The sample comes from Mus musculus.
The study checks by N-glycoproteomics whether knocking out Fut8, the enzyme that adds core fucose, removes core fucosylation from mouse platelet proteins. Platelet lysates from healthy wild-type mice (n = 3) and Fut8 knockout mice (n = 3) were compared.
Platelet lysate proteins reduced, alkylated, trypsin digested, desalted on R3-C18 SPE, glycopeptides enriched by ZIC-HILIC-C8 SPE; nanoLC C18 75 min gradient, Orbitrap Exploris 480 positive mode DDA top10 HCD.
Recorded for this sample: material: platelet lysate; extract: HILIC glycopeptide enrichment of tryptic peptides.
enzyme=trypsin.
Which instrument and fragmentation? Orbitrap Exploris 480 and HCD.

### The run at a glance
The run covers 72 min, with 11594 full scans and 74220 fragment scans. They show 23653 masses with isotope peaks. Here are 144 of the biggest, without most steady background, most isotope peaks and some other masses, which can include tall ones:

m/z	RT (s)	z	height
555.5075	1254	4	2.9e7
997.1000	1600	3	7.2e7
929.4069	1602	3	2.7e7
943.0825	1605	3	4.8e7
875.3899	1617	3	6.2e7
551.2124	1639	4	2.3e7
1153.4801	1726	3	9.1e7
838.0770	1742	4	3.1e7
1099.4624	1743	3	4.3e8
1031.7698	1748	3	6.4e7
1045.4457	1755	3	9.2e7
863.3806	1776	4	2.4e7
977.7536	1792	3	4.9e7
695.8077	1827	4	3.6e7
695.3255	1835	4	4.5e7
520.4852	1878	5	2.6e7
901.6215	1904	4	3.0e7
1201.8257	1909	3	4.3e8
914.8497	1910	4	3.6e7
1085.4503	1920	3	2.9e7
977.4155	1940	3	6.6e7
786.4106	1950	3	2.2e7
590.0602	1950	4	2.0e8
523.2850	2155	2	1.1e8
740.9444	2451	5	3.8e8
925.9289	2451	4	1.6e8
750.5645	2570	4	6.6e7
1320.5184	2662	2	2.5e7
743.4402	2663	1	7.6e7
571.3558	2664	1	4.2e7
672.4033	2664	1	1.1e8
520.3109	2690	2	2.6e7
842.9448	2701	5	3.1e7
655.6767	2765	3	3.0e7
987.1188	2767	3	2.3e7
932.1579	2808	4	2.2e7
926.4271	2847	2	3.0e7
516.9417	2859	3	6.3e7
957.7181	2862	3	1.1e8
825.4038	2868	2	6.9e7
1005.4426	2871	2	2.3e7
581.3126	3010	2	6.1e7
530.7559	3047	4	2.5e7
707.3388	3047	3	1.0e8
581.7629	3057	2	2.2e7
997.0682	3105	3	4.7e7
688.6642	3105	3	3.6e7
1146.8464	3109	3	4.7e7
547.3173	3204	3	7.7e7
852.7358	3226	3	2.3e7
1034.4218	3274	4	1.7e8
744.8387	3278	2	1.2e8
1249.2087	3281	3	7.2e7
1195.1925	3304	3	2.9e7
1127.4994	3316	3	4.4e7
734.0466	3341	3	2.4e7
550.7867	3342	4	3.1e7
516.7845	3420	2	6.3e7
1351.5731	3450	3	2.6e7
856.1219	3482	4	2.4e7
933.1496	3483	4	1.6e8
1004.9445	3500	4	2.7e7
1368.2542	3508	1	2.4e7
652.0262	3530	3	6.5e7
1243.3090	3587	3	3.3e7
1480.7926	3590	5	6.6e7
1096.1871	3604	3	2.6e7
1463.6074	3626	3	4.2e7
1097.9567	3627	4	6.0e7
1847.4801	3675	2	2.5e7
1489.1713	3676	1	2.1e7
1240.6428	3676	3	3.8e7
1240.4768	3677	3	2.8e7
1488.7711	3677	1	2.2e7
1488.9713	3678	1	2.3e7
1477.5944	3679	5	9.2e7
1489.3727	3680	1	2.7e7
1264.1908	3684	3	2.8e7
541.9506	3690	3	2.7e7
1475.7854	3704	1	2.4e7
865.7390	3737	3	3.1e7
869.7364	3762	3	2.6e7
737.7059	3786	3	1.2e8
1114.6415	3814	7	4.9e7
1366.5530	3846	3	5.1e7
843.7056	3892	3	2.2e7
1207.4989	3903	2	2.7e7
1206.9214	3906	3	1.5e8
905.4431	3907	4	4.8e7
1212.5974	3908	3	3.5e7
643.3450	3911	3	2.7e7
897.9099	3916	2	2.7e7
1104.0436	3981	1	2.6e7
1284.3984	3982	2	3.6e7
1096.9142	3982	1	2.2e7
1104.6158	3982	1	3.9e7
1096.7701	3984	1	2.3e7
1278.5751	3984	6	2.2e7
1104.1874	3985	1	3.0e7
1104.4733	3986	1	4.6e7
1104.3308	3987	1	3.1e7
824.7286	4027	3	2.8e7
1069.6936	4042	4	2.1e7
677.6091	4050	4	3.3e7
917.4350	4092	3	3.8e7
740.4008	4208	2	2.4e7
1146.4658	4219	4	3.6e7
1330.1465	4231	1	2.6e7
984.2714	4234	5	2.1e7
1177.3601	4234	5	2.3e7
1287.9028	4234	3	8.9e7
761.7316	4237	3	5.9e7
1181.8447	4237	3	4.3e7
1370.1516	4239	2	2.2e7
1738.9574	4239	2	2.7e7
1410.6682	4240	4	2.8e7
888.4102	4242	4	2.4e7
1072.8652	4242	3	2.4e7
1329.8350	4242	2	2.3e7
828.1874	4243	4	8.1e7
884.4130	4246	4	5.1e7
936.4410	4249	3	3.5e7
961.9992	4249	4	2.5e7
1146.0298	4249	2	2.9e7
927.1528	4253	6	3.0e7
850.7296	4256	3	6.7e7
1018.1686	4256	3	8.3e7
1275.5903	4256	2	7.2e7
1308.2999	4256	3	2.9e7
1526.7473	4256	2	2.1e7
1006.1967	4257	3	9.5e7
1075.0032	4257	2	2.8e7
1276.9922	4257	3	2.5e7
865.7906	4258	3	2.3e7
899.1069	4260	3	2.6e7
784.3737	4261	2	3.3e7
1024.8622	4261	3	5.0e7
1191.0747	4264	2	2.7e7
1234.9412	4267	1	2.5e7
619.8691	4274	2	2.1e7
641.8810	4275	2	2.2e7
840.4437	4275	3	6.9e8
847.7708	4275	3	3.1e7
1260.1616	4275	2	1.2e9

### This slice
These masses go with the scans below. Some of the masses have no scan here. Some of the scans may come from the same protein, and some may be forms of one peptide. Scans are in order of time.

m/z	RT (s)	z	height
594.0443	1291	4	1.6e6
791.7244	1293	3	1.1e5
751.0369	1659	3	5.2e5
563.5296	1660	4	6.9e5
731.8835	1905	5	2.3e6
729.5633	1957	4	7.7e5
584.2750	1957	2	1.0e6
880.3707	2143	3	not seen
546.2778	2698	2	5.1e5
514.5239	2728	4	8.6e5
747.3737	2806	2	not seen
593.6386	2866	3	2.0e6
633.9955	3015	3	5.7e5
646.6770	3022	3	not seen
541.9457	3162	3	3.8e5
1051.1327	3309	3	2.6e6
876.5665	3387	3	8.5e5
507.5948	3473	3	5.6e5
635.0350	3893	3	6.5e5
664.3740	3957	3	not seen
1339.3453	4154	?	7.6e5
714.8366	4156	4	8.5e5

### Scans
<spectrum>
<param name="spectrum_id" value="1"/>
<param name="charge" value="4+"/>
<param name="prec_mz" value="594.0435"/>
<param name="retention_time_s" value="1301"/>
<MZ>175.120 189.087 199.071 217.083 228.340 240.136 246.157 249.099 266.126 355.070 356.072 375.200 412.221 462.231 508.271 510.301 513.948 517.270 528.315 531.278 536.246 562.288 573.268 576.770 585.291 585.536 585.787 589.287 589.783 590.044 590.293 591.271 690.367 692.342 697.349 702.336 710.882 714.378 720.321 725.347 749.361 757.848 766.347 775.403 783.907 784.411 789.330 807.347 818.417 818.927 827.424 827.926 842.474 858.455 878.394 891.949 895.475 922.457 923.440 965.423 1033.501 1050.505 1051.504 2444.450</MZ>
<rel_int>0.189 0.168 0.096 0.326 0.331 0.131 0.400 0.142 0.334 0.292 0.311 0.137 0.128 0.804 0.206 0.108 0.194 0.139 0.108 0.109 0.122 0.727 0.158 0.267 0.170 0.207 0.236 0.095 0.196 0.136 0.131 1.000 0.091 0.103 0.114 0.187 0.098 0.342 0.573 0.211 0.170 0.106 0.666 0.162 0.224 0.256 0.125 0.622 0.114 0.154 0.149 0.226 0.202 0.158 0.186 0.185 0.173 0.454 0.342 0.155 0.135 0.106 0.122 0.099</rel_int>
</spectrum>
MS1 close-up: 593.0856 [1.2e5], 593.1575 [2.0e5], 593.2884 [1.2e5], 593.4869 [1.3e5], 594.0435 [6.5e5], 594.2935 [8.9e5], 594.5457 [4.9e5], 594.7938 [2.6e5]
Annotation: y1 (175.12) | y2 (246.16) | y3 (375.20) | y4 (462.23) | y5 (591.27) | y6 (720.32) | y7 (807.35) | y8 (878.39) | y9 (965.42) | y14²⁺ (766.35) | y17²⁺ (923.44) | y20³⁺ (725.35) | b5 (528.32) | b7 (714.38) | b8 (842.47) | b15²⁺ (783.91) | b16²⁺ (827.42) | b17²⁺ (891.95) | y5-H2O (573.27) | y7-H2O (789.33) | y14-NH3²⁺ (757.85) | b4-NH3 (412.22) | b5-H2O (510.30) | b7-NH3 (697.35) | b15-NH3²⁺ (775.40) | b16-H2O²⁺ (818.42) | b16-NH3²⁺ (818.93) | precursor-NH3⁴⁺ (589.78) | internal-ES-CO (189.09) | internal-ES-H2O (199.07) | internal-ES (217.08) | b15²⁺ isotope (784.41) | b16²⁺ isotope (827.93)
Likeliest peptide: KATQVGEKPPKDESASEESEAR
Assignment confidence: 99%
Next best: nothing close
From: Vasodilator-stimulated phosphoprotein (Vasp, P70460)

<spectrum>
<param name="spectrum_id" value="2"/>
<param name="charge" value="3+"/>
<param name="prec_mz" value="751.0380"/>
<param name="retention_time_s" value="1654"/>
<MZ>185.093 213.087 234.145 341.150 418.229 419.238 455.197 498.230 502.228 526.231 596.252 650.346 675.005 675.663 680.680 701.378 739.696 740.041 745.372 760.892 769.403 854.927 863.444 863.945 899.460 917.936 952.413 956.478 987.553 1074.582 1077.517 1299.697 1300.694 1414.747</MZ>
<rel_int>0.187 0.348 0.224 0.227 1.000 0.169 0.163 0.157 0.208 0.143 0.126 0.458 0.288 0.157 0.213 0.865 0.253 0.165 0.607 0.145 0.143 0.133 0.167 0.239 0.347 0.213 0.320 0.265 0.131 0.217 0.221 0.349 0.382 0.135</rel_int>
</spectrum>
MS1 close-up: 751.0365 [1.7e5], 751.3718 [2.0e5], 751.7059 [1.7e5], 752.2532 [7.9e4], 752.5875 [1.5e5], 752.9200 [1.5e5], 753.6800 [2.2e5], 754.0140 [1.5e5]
Annotation: y2 (234.15) | y4 (418.23) | y7 (701.38) | y10 (987.55) | y11 (1074.58) | y13 (1299.70) | y13²⁺ (650.35) | y15²⁺ (769.40) | y17²⁺ (863.44) | y21²⁺ (1077.52) | b2 (213.09) | b3 (341.15) | b4 (455.20) | b5 (526.23) | b9 (952.41) | y15-NH3²⁺ (760.89) | y17-NH3²⁺ (854.93) | a2 (185.09) | a5 (498.23) | precursor-NH3³⁺ (745.37) | y17²⁺ isotope (863.95) | y13 isotope (1300.69)
Likeliest peptide: PDQNASTHTPQSSAKPSVPSSK
Assignment confidence: 99%
Next best: nothing close
From: Clathrin interactor 1 (Clint1, Q99KN9)

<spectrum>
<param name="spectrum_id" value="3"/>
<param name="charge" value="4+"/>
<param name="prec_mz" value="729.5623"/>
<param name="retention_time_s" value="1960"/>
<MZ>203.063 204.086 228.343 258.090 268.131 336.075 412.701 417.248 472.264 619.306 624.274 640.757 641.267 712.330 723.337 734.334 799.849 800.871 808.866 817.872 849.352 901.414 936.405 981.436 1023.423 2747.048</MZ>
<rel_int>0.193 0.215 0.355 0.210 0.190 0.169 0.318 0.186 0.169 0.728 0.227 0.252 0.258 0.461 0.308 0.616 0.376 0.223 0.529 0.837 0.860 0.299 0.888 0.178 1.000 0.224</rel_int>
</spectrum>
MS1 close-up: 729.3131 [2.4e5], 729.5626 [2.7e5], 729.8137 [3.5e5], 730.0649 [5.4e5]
Annotation: y3 (417.25) | y5 (619.31) | y6 (734.33) | y7 (849.35) | y8 (936.41) | y9 (1023.42) | y11²⁺ (640.76) | b6 (624.27) | b7 (723.34) | b8²⁺ (412.70) | b16²⁺ (817.87) | b16-H2O²⁺ (808.87) | internal-PC[Carbamidomethyl] (258.09)
Likeliest peptide: M[Oxidation]KSSSSVTTSEAHPSTPC[Carbamidomethyl]SSDDSDLER selected as M+1
Assignment confidence: 90%
Next best: nothing close
From: Vasodilator-stimulated phosphoprotein (Vasp, P70460)

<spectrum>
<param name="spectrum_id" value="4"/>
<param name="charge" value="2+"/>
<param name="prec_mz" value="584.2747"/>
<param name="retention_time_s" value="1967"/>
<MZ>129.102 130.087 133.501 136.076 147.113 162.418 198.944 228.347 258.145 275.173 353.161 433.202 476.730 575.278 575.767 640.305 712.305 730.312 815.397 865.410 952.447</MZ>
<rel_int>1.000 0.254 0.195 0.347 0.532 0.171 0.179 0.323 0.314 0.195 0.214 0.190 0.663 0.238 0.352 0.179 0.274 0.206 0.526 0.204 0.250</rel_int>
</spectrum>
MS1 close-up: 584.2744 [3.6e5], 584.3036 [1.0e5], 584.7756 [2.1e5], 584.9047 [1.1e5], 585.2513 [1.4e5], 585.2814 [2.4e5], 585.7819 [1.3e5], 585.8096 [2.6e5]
Annotation: y1 (147.11) | y2 (275.17) | y6 (815.40) | y7 (952.45) | y7²⁺ (476.73) | b3 (353.16) | b6 (730.31) | y1-H2O (129.10) | y1-NH3 (130.09) | y2-NH3 (258.15) | b6-H2O (712.31) | precursor-H2O²⁺ (575.28) | precursor-NH3²⁺ (575.77) | Y immonium (136.08)
Likeliest peptide: TNHEFTYQK
Assignment confidence: 99%
Next best: nothing close
From: Ras GTPase-activating protein 3 (Rasa3, Q60790)

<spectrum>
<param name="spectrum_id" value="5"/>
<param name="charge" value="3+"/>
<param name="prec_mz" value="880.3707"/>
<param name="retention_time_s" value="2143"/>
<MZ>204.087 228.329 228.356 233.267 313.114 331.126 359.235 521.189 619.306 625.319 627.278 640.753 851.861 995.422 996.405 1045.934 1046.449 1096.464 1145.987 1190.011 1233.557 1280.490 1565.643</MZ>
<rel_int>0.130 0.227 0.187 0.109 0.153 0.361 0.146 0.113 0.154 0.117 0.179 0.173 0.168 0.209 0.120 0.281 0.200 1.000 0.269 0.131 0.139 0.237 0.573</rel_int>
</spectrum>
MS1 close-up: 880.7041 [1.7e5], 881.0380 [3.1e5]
Annotation: y5 (619.31) | y11 (1280.49) | y11²⁺ (640.75) | y14 (1565.64) | y15²⁺ (851.86) | y18²⁺ (995.42) | y19²⁺ (1045.93) | y20²⁺ (1096.46) | y21²⁺ (1145.99) | b4-H2O (331.13)
Likeliest peptide: SSSSVTTSEAHPSTPC[Carbamidomethyl]SSDDSDLER
Assignment confidence: 90%
Next best: nothing close
From: Vasodilator-stimulated phosphoprotein (Vasp, P70460)

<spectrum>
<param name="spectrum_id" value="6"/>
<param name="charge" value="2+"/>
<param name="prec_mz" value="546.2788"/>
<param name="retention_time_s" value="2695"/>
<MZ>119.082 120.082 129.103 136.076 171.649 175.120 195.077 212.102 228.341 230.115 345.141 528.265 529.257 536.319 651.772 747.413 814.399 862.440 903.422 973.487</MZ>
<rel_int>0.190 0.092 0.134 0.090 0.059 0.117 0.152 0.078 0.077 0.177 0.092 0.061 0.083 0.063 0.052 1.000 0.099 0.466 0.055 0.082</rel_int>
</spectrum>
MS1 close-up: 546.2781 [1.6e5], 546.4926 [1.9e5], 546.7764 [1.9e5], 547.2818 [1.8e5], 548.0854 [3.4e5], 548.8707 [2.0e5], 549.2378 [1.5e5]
Annotation: y1 (175.12) | y4 (536.32) | y6 (747.41) | y7 (862.44) | b2 (230.12) | b3 (345.14) | y8-NH3 (973.49) | b2-H2O (212.10) | F immonium (120.08)
Likeliest peptide: TQDPNTIFR
Assignment confidence: 99%
Next best: nothing close
From: Ras GTPase-activating protein 3 (Rasa3, Q60790)

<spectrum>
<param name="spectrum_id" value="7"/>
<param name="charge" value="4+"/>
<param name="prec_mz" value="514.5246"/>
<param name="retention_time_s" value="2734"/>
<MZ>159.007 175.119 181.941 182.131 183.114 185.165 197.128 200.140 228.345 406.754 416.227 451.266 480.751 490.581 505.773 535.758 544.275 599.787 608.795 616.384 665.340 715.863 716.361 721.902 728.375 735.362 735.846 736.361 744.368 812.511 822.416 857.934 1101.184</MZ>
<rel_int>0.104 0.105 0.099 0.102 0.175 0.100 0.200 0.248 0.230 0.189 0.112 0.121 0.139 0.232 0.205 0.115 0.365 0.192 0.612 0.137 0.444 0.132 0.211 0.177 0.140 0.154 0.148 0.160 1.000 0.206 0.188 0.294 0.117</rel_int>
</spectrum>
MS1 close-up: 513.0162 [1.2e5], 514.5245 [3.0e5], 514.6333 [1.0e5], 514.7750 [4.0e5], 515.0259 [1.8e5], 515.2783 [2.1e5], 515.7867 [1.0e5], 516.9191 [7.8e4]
Annotation: y1 (175.12) | y8²⁺ (544.28) | y9²⁺ (608.80) | y10²⁺ (665.34) | y11²⁺ (715.86) | y12²⁺ (744.37) | y14²⁺ (822.42) | y15²⁺ (857.93) | y8-NH3²⁺ (535.76) | y9-H2O²⁺ (599.79) | y12-H2O²⁺ (735.36) | b5-H2O (451.27) | a2 (200.14) | y11²⁺ isotope (716.36)
Likeliest peptide: QVIAGVGTLEQEHAQYRR
Assignment confidence: 90%
Next best: nothing close
From: Ras GTPase-activating protein 3 (Rasa3, Q60790)

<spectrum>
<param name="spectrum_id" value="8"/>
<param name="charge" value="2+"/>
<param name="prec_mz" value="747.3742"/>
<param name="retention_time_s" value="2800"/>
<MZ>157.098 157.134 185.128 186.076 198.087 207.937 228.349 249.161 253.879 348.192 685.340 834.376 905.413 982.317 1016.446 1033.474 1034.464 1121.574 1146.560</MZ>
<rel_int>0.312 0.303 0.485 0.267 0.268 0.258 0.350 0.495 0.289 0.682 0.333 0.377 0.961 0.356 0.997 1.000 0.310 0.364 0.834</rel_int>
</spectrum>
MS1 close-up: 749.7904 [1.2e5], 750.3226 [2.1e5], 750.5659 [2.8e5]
Annotation: y7 (834.38) | y8 (905.41) | y9 (1033.47) | y10 (1146.56) | b2 (185.13) | b3 (348.19) | y9-NH3 (1016.45) | a2 (157.13)
Likeliest peptide: ALYIQANNC[Carbamidomethyl]VEAK
Assignment confidence: 90%
Next best: nothing close
From: Ras GTPase-activating protein 3 (Rasa3, Q60790)

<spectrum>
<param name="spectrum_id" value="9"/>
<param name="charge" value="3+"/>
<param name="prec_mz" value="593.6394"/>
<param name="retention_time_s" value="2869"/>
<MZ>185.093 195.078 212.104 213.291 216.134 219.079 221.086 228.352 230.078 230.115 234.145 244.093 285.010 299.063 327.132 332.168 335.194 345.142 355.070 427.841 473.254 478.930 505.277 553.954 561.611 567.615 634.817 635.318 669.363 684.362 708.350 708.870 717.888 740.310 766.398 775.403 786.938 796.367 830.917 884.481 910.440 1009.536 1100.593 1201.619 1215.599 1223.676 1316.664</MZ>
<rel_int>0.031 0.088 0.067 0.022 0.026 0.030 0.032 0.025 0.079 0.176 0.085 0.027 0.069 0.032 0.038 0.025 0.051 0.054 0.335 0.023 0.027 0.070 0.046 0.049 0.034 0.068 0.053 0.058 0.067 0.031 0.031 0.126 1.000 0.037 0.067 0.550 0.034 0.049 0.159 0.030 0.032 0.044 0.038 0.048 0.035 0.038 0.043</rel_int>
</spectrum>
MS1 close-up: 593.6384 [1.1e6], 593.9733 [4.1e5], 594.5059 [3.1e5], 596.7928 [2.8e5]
Relative to scan 6, the neutral mass is about 687.35 Da heavier. The peaks in common include scan 6's b2 and b3. Shifted by that mass: that scan's y4 to 1223.68 (y11 here).
Annotation: y2 (234.15) | y3 (335.19) | y9 (1009.54) | y9²⁺ (505.28) | y11 (1223.68) | y12²⁺ (669.36) | y13²⁺ (717.89) | y13³⁺ (478.93) | y14²⁺ (775.40) | b2 (230.12) | b3 (345.14) | y2-H2O (216.13) | y14-H2O²⁺ (766.40) | y15-NH3²⁺ (830.92) | b2-H2O (212.10) | b3-H2O (327.13) | internal-QD (244.09)
Likeliest peptide: TQDPNTIFRGNSLTSK
Assignment confidence: 90%
Next best: nothing close
From: Ras GTPase-activating protein 3 (Rasa3, Q60790)

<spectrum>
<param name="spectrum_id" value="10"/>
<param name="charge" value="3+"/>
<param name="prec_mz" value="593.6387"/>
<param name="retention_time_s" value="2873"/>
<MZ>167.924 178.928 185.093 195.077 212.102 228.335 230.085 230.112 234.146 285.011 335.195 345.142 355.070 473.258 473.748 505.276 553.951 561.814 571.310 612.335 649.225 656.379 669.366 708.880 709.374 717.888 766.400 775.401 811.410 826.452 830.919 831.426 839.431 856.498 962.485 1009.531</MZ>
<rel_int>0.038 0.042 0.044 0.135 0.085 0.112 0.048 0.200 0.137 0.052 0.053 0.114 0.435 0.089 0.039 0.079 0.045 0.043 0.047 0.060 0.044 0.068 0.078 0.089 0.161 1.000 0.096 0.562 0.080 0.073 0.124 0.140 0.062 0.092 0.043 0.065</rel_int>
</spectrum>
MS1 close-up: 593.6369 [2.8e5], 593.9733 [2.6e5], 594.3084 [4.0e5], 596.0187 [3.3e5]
The same precursor as scan 9 and at about the same time. The peaks in common include scan 9's b3, y2, y3, y9, y9²⁺, y12²⁺, y13²⁺ and y14²⁺.
Annotation: y2 (234.15) | y3 (335.20) | y9 (1009.53) | y9²⁺ (505.28) | y10²⁺ (561.81) | y11²⁺ (612.34) | y12²⁺ (669.37) | y13²⁺ (717.89) | y14²⁺ (775.40) | y15²⁺ (839.43) | b2 (230.11) | b3 (345.14) | y13-H2O²⁺ (708.88) | y13-NH3²⁺ (709.37) | y14-H2O²⁺ (766.40) | y15-NH3²⁺ (830.92) | b2-H2O (212.10) | y15-NH3²⁺ isotope (831.43)
Likeliest peptide: TQDPNTIFRGNSLTSK
Assignment confidence: 99%
Next best: nothing close
From: Ras GTPase-activating protein 3 (Rasa3, Q60790)

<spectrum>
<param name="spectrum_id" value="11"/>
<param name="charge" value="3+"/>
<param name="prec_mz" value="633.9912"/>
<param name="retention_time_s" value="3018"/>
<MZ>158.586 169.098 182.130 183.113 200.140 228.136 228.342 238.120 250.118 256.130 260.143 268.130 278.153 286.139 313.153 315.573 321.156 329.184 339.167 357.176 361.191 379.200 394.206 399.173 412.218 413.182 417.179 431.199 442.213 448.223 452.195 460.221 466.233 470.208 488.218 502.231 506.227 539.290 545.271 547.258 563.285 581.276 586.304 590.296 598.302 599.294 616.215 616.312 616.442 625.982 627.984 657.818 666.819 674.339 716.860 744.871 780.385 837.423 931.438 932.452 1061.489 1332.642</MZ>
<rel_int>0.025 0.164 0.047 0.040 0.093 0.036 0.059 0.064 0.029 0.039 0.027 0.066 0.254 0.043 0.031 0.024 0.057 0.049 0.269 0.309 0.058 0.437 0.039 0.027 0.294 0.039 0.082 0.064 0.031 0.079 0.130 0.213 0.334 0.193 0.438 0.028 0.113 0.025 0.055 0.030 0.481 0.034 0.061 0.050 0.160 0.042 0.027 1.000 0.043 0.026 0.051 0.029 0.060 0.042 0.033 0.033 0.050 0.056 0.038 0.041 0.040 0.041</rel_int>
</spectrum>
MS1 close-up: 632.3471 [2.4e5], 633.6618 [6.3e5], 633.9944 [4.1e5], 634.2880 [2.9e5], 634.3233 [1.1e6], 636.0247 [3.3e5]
Annotation: y3 (466.23) | y5 (674.34) | y8 (1061.49) | y11 (1332.64) | y11²⁺ (666.82) | y13²⁺ (744.87) | y14²⁺ (780.39) | b2 (228.14) | y2-NH3 (321.16) | y11-H2O²⁺ (657.82) | a2 (200.14) | precursor-H2O³⁺ (627.98)
Likeliest peptide: QVIAGVGTLEQ[Deamidated]EHAQYR
Assignment confidence: 35%
Next best: anything else - 65%
From: Ras GTPase-activating protein 3 (Rasa3, Q60790), if the peptide is right

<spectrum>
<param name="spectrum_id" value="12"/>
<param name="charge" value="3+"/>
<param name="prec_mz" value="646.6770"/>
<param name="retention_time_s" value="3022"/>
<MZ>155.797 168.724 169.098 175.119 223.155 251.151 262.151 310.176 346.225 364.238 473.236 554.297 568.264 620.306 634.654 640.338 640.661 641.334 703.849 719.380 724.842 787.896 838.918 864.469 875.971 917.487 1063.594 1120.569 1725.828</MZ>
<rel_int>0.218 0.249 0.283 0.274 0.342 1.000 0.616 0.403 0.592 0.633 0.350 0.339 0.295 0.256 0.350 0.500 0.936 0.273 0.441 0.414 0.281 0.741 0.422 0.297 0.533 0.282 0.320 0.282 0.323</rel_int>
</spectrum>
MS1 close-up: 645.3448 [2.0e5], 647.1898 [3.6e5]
Annotation: y2 (310.18) | y3 (473.24) | y4 (620.31) | y5 (719.38) | y9 (1120.57) | y12²⁺ (703.85) | y14²⁺ (787.90) | b2 (251.15) | b3 (364.24) | y7-NH3 (917.49) | b3-H2O (346.23) | a2 (223.16) | precursor-H2O³⁺ (640.66) | internal-PA (169.10)
Likeliest peptide: HLIPAANTGESKVFYYK
Assignment confidence: 99%
Next best: nothing close
From: 14-3-3 protein epsilon (Ywhae, P62259)

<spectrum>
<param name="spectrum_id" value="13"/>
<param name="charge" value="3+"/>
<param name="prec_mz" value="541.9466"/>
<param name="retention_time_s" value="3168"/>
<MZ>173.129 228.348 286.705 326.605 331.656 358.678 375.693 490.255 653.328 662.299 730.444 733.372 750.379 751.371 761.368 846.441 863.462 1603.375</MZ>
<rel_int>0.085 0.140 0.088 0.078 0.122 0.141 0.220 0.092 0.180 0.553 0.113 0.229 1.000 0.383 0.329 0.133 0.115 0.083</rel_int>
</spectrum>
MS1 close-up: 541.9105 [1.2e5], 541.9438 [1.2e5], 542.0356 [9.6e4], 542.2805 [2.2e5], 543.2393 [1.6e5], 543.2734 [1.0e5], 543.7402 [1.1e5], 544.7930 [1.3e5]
Annotation: y5 (653.33) | y6 (750.38) | y6²⁺ (375.69) | y7 (863.46) | b5 (662.30) | b5²⁺ (331.66) | b6 (761.37) | y7-NH3 (846.44) | a6 (733.37)
Likeliest peptide: NRYNNVLPYDISR
Assignment confidence: 90%
Next best: nothing close
From: Receptor-type tyrosine-protein phosphatase eta (Ptprj, Q64455)

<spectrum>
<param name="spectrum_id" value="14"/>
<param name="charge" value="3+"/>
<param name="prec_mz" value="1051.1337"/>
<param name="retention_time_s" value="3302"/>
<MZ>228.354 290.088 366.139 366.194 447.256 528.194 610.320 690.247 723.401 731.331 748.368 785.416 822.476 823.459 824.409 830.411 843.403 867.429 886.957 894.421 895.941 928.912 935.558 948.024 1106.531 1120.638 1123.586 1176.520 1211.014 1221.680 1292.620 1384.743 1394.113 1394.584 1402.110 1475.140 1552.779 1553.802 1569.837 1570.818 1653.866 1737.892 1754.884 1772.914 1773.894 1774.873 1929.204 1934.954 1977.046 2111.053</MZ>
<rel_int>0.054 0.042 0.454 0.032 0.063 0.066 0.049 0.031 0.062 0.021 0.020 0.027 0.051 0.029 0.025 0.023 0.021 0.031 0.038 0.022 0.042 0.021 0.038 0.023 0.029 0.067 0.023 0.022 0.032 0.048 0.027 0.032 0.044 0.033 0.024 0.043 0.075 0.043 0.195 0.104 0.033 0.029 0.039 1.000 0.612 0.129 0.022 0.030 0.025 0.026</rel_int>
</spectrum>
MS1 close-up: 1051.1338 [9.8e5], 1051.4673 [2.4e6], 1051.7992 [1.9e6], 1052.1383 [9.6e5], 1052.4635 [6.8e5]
Annotation: none made
Likeliest peptide: no peptide assigned

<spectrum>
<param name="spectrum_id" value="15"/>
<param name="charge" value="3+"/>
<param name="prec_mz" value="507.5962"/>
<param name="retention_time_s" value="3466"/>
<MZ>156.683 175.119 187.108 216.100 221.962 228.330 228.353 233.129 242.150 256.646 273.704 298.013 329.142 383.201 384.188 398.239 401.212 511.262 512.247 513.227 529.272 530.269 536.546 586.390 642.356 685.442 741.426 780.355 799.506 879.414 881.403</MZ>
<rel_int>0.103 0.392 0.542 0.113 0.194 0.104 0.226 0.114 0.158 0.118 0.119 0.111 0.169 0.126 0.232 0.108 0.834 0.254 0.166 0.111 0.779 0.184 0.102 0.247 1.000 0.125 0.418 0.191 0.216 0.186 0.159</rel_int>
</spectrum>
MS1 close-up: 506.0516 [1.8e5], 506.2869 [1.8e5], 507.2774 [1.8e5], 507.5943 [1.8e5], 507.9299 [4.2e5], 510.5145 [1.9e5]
Annotation: y1 (175.12) | y3 (401.21) | y4 (529.27) | y5 (642.36) | y6 (741.43) | b6 (780.36) | b7 (879.41) | y3-H2O (383.20) | y3-NH3 (384.19) | y4-H2O (511.26) | y4-NH3 (512.25) | internal-IQ (242.15)
Likeliest peptide: MKNMFQVIQPER
Assignment confidence: 90%
Next best: nothing close
From: Ras GTPase-activating protein 3 (Rasa3, Q60790)

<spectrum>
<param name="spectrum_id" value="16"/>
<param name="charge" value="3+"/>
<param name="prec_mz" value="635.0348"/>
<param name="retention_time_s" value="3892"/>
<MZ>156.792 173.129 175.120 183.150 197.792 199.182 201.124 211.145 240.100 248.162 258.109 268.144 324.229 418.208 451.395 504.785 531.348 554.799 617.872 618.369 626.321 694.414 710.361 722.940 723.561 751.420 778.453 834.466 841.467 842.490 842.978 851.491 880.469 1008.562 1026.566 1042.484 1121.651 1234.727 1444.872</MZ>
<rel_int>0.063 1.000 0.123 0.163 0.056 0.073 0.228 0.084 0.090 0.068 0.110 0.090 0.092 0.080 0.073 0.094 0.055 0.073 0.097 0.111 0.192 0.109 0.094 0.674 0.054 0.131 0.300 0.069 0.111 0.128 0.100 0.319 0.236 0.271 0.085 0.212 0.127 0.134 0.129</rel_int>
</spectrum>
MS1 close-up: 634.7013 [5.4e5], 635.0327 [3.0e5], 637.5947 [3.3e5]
Annotation: y1 (175.12) | y5 (694.41) | y6 (751.42) | y7 (880.47) | y8 (1008.56) | y8²⁺ (504.79) | y9 (1121.65) | y10 (1234.73) | y10²⁺ (617.87) | y12 (1444.87) | y12²⁺ (722.94) | y14²⁺ (851.49) | b2 (201.12) | y13-NH3²⁺ (778.45) | y14-H2O²⁺ (842.49) | y14-NH3²⁺ (842.98) | a2 (173.13) | internal-PI-CO (183.15) | internal-PI (211.15) | internal-EQ-H2O (240.10) | internal-EQ (258.11) | internal-PIL (324.23) | y10²⁺ isotope (618.37)
Likeliest peptide: SIEQPILLKEGFMIKR selected as M+1
Assignment confidence: 99%
Next best: nothing close
From: Ras GTPase-activating protein 3 (Rasa3, Q60790)

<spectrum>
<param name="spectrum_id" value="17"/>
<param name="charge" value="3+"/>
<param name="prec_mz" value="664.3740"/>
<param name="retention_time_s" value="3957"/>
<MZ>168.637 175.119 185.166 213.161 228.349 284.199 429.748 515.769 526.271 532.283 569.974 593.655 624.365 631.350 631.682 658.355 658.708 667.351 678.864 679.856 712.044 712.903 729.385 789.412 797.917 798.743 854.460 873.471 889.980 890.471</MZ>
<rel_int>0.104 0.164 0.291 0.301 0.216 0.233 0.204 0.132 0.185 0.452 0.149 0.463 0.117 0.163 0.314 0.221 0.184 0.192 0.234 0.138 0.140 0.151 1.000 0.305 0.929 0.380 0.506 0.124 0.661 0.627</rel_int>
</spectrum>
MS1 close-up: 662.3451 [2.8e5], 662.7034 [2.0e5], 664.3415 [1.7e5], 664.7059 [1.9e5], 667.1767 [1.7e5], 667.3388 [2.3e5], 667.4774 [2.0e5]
Annotation: y1 (175.12) | y7²⁺ (429.75) | y12²⁺ (678.86) | y13²⁺ (729.39) | y14²⁺ (797.92) | y15²⁺ (854.46) | y15³⁺ (569.97) | y16²⁺ (889.98) | y16³⁺ (593.66) | y17³⁺ (631.35) | b2 (213.16) | b3 (284.20) | y14-NH3²⁺ (789.41) | a2 (185.17) | y17³⁺ isotope (631.68)
Likeliest peptide: VLALHTNALAELRDDALR
Assignment confidence: 90%
Next best: nothing close
From: Platelet glycoprotein V (Gp5, Q9QZU3)

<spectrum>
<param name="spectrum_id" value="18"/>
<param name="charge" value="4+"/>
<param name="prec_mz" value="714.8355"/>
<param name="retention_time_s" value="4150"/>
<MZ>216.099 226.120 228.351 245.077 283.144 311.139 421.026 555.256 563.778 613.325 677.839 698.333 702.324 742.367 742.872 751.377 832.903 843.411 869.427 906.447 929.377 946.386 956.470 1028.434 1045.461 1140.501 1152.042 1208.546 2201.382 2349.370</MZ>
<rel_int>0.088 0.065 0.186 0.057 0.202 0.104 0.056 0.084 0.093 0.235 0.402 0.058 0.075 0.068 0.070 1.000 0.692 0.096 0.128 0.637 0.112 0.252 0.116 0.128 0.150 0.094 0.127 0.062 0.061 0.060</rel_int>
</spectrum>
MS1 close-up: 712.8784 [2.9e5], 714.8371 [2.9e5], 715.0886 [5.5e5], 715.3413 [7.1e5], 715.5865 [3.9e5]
Annotation: y7 (869.43) | y9²⁺ (563.78) | y10²⁺ (613.33) | y11²⁺ (677.84) | y12²⁺ (751.38) | y13²⁺ (832.90) | y14²⁺ (906.45) | b2 (216.10) | b5 (555.26) | b6 (702.32) | b8 (946.39) | b9 (1045.46) | y12-H2O²⁺ (742.37) | y12-NH3²⁺ (742.87) | b8-NH3 (929.38) | b9-NH3 (1028.43) | internal-PQ (226.12) | internal-DE (245.08) | internal-FY-CO (283.14) | internal-FY (311.14)
Likeliest peptide: TNNPQFDEVFYFEVTRPC[Carbamidomethyl]SYSKK
Assignment confidence: 99%
Next best: nothing close
From: Ras GTPase-activating protein 3 (Rasa3, Q60790)

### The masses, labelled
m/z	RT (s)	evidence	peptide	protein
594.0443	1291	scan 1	KATQVGEKPPKDESASEESEAR	Vasp
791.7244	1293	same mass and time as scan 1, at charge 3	KATQVGEKPPKDESASEESEAR	Vasp
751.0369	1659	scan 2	PDQNASTHTPQSSAKPSVPSSK	Clint1
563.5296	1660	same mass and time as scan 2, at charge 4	PDQNASTHTPQSSAKPSVPSSK	Clint1
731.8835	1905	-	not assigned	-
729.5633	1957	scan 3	M[Oxidation]KSSSSVTTSEAHPSTPC[Carbamidomethyl]SSDDSDLER selected as M+1	Vasp
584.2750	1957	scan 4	TNHEFTYQK	Rasa3
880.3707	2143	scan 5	SSSSVTTSEAHPSTPC[Carbamidomethyl]SSDDSDLER	Vasp
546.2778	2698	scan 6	TQDPNTIFR	Rasa3
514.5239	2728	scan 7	QVIAGVGTLEQEHAQYRR	Rasa3
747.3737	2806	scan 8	ALYIQANNC[Carbamidomethyl]VEAK	Rasa3
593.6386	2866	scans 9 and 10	TQDPNTIFRGNSLTSK	Rasa3
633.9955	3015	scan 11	QVIAGVGTLEQ[Deamidated]EHAQYR (only a guess)	Rasa3, if the peptide is right
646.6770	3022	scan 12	HLIPAANTGESKVFYYK	Ywhae
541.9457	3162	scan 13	NRYNNVLPYDISR	Ptprj
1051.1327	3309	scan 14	not assigned	-
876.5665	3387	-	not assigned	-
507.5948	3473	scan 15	MKNMFQVIQPER	Rasa3
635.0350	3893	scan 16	SIEQPILLKEGFMIKR selected as M+1	Rasa3
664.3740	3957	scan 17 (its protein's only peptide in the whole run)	VLALHTNALAELRDDALR	Gp5 (rests on one peptide)
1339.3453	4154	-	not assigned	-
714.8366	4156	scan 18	TNNPQFDEVFYFEVTRPC[Carbamidomethyl]SYSKK	Rasa3

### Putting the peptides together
- Scans 1, 3 and 5: 3 peptides of Vasodilator-stimulated phosphoprotein (Vasp, P70460). These scans cover residues 272-293 and 315-341 of its 375 residues.
- Scans 4, 6, 7, 8, 9, 10, 15, 16 and 18: 8 peptides of Ras GTPase-activating protein 3 (Rasa3, Q60790). These scans cover residues 189-211, 363-378, 571-586, 606-614, 642-666 and 782-799 of its 834 residues. Scan 11 may belong here too.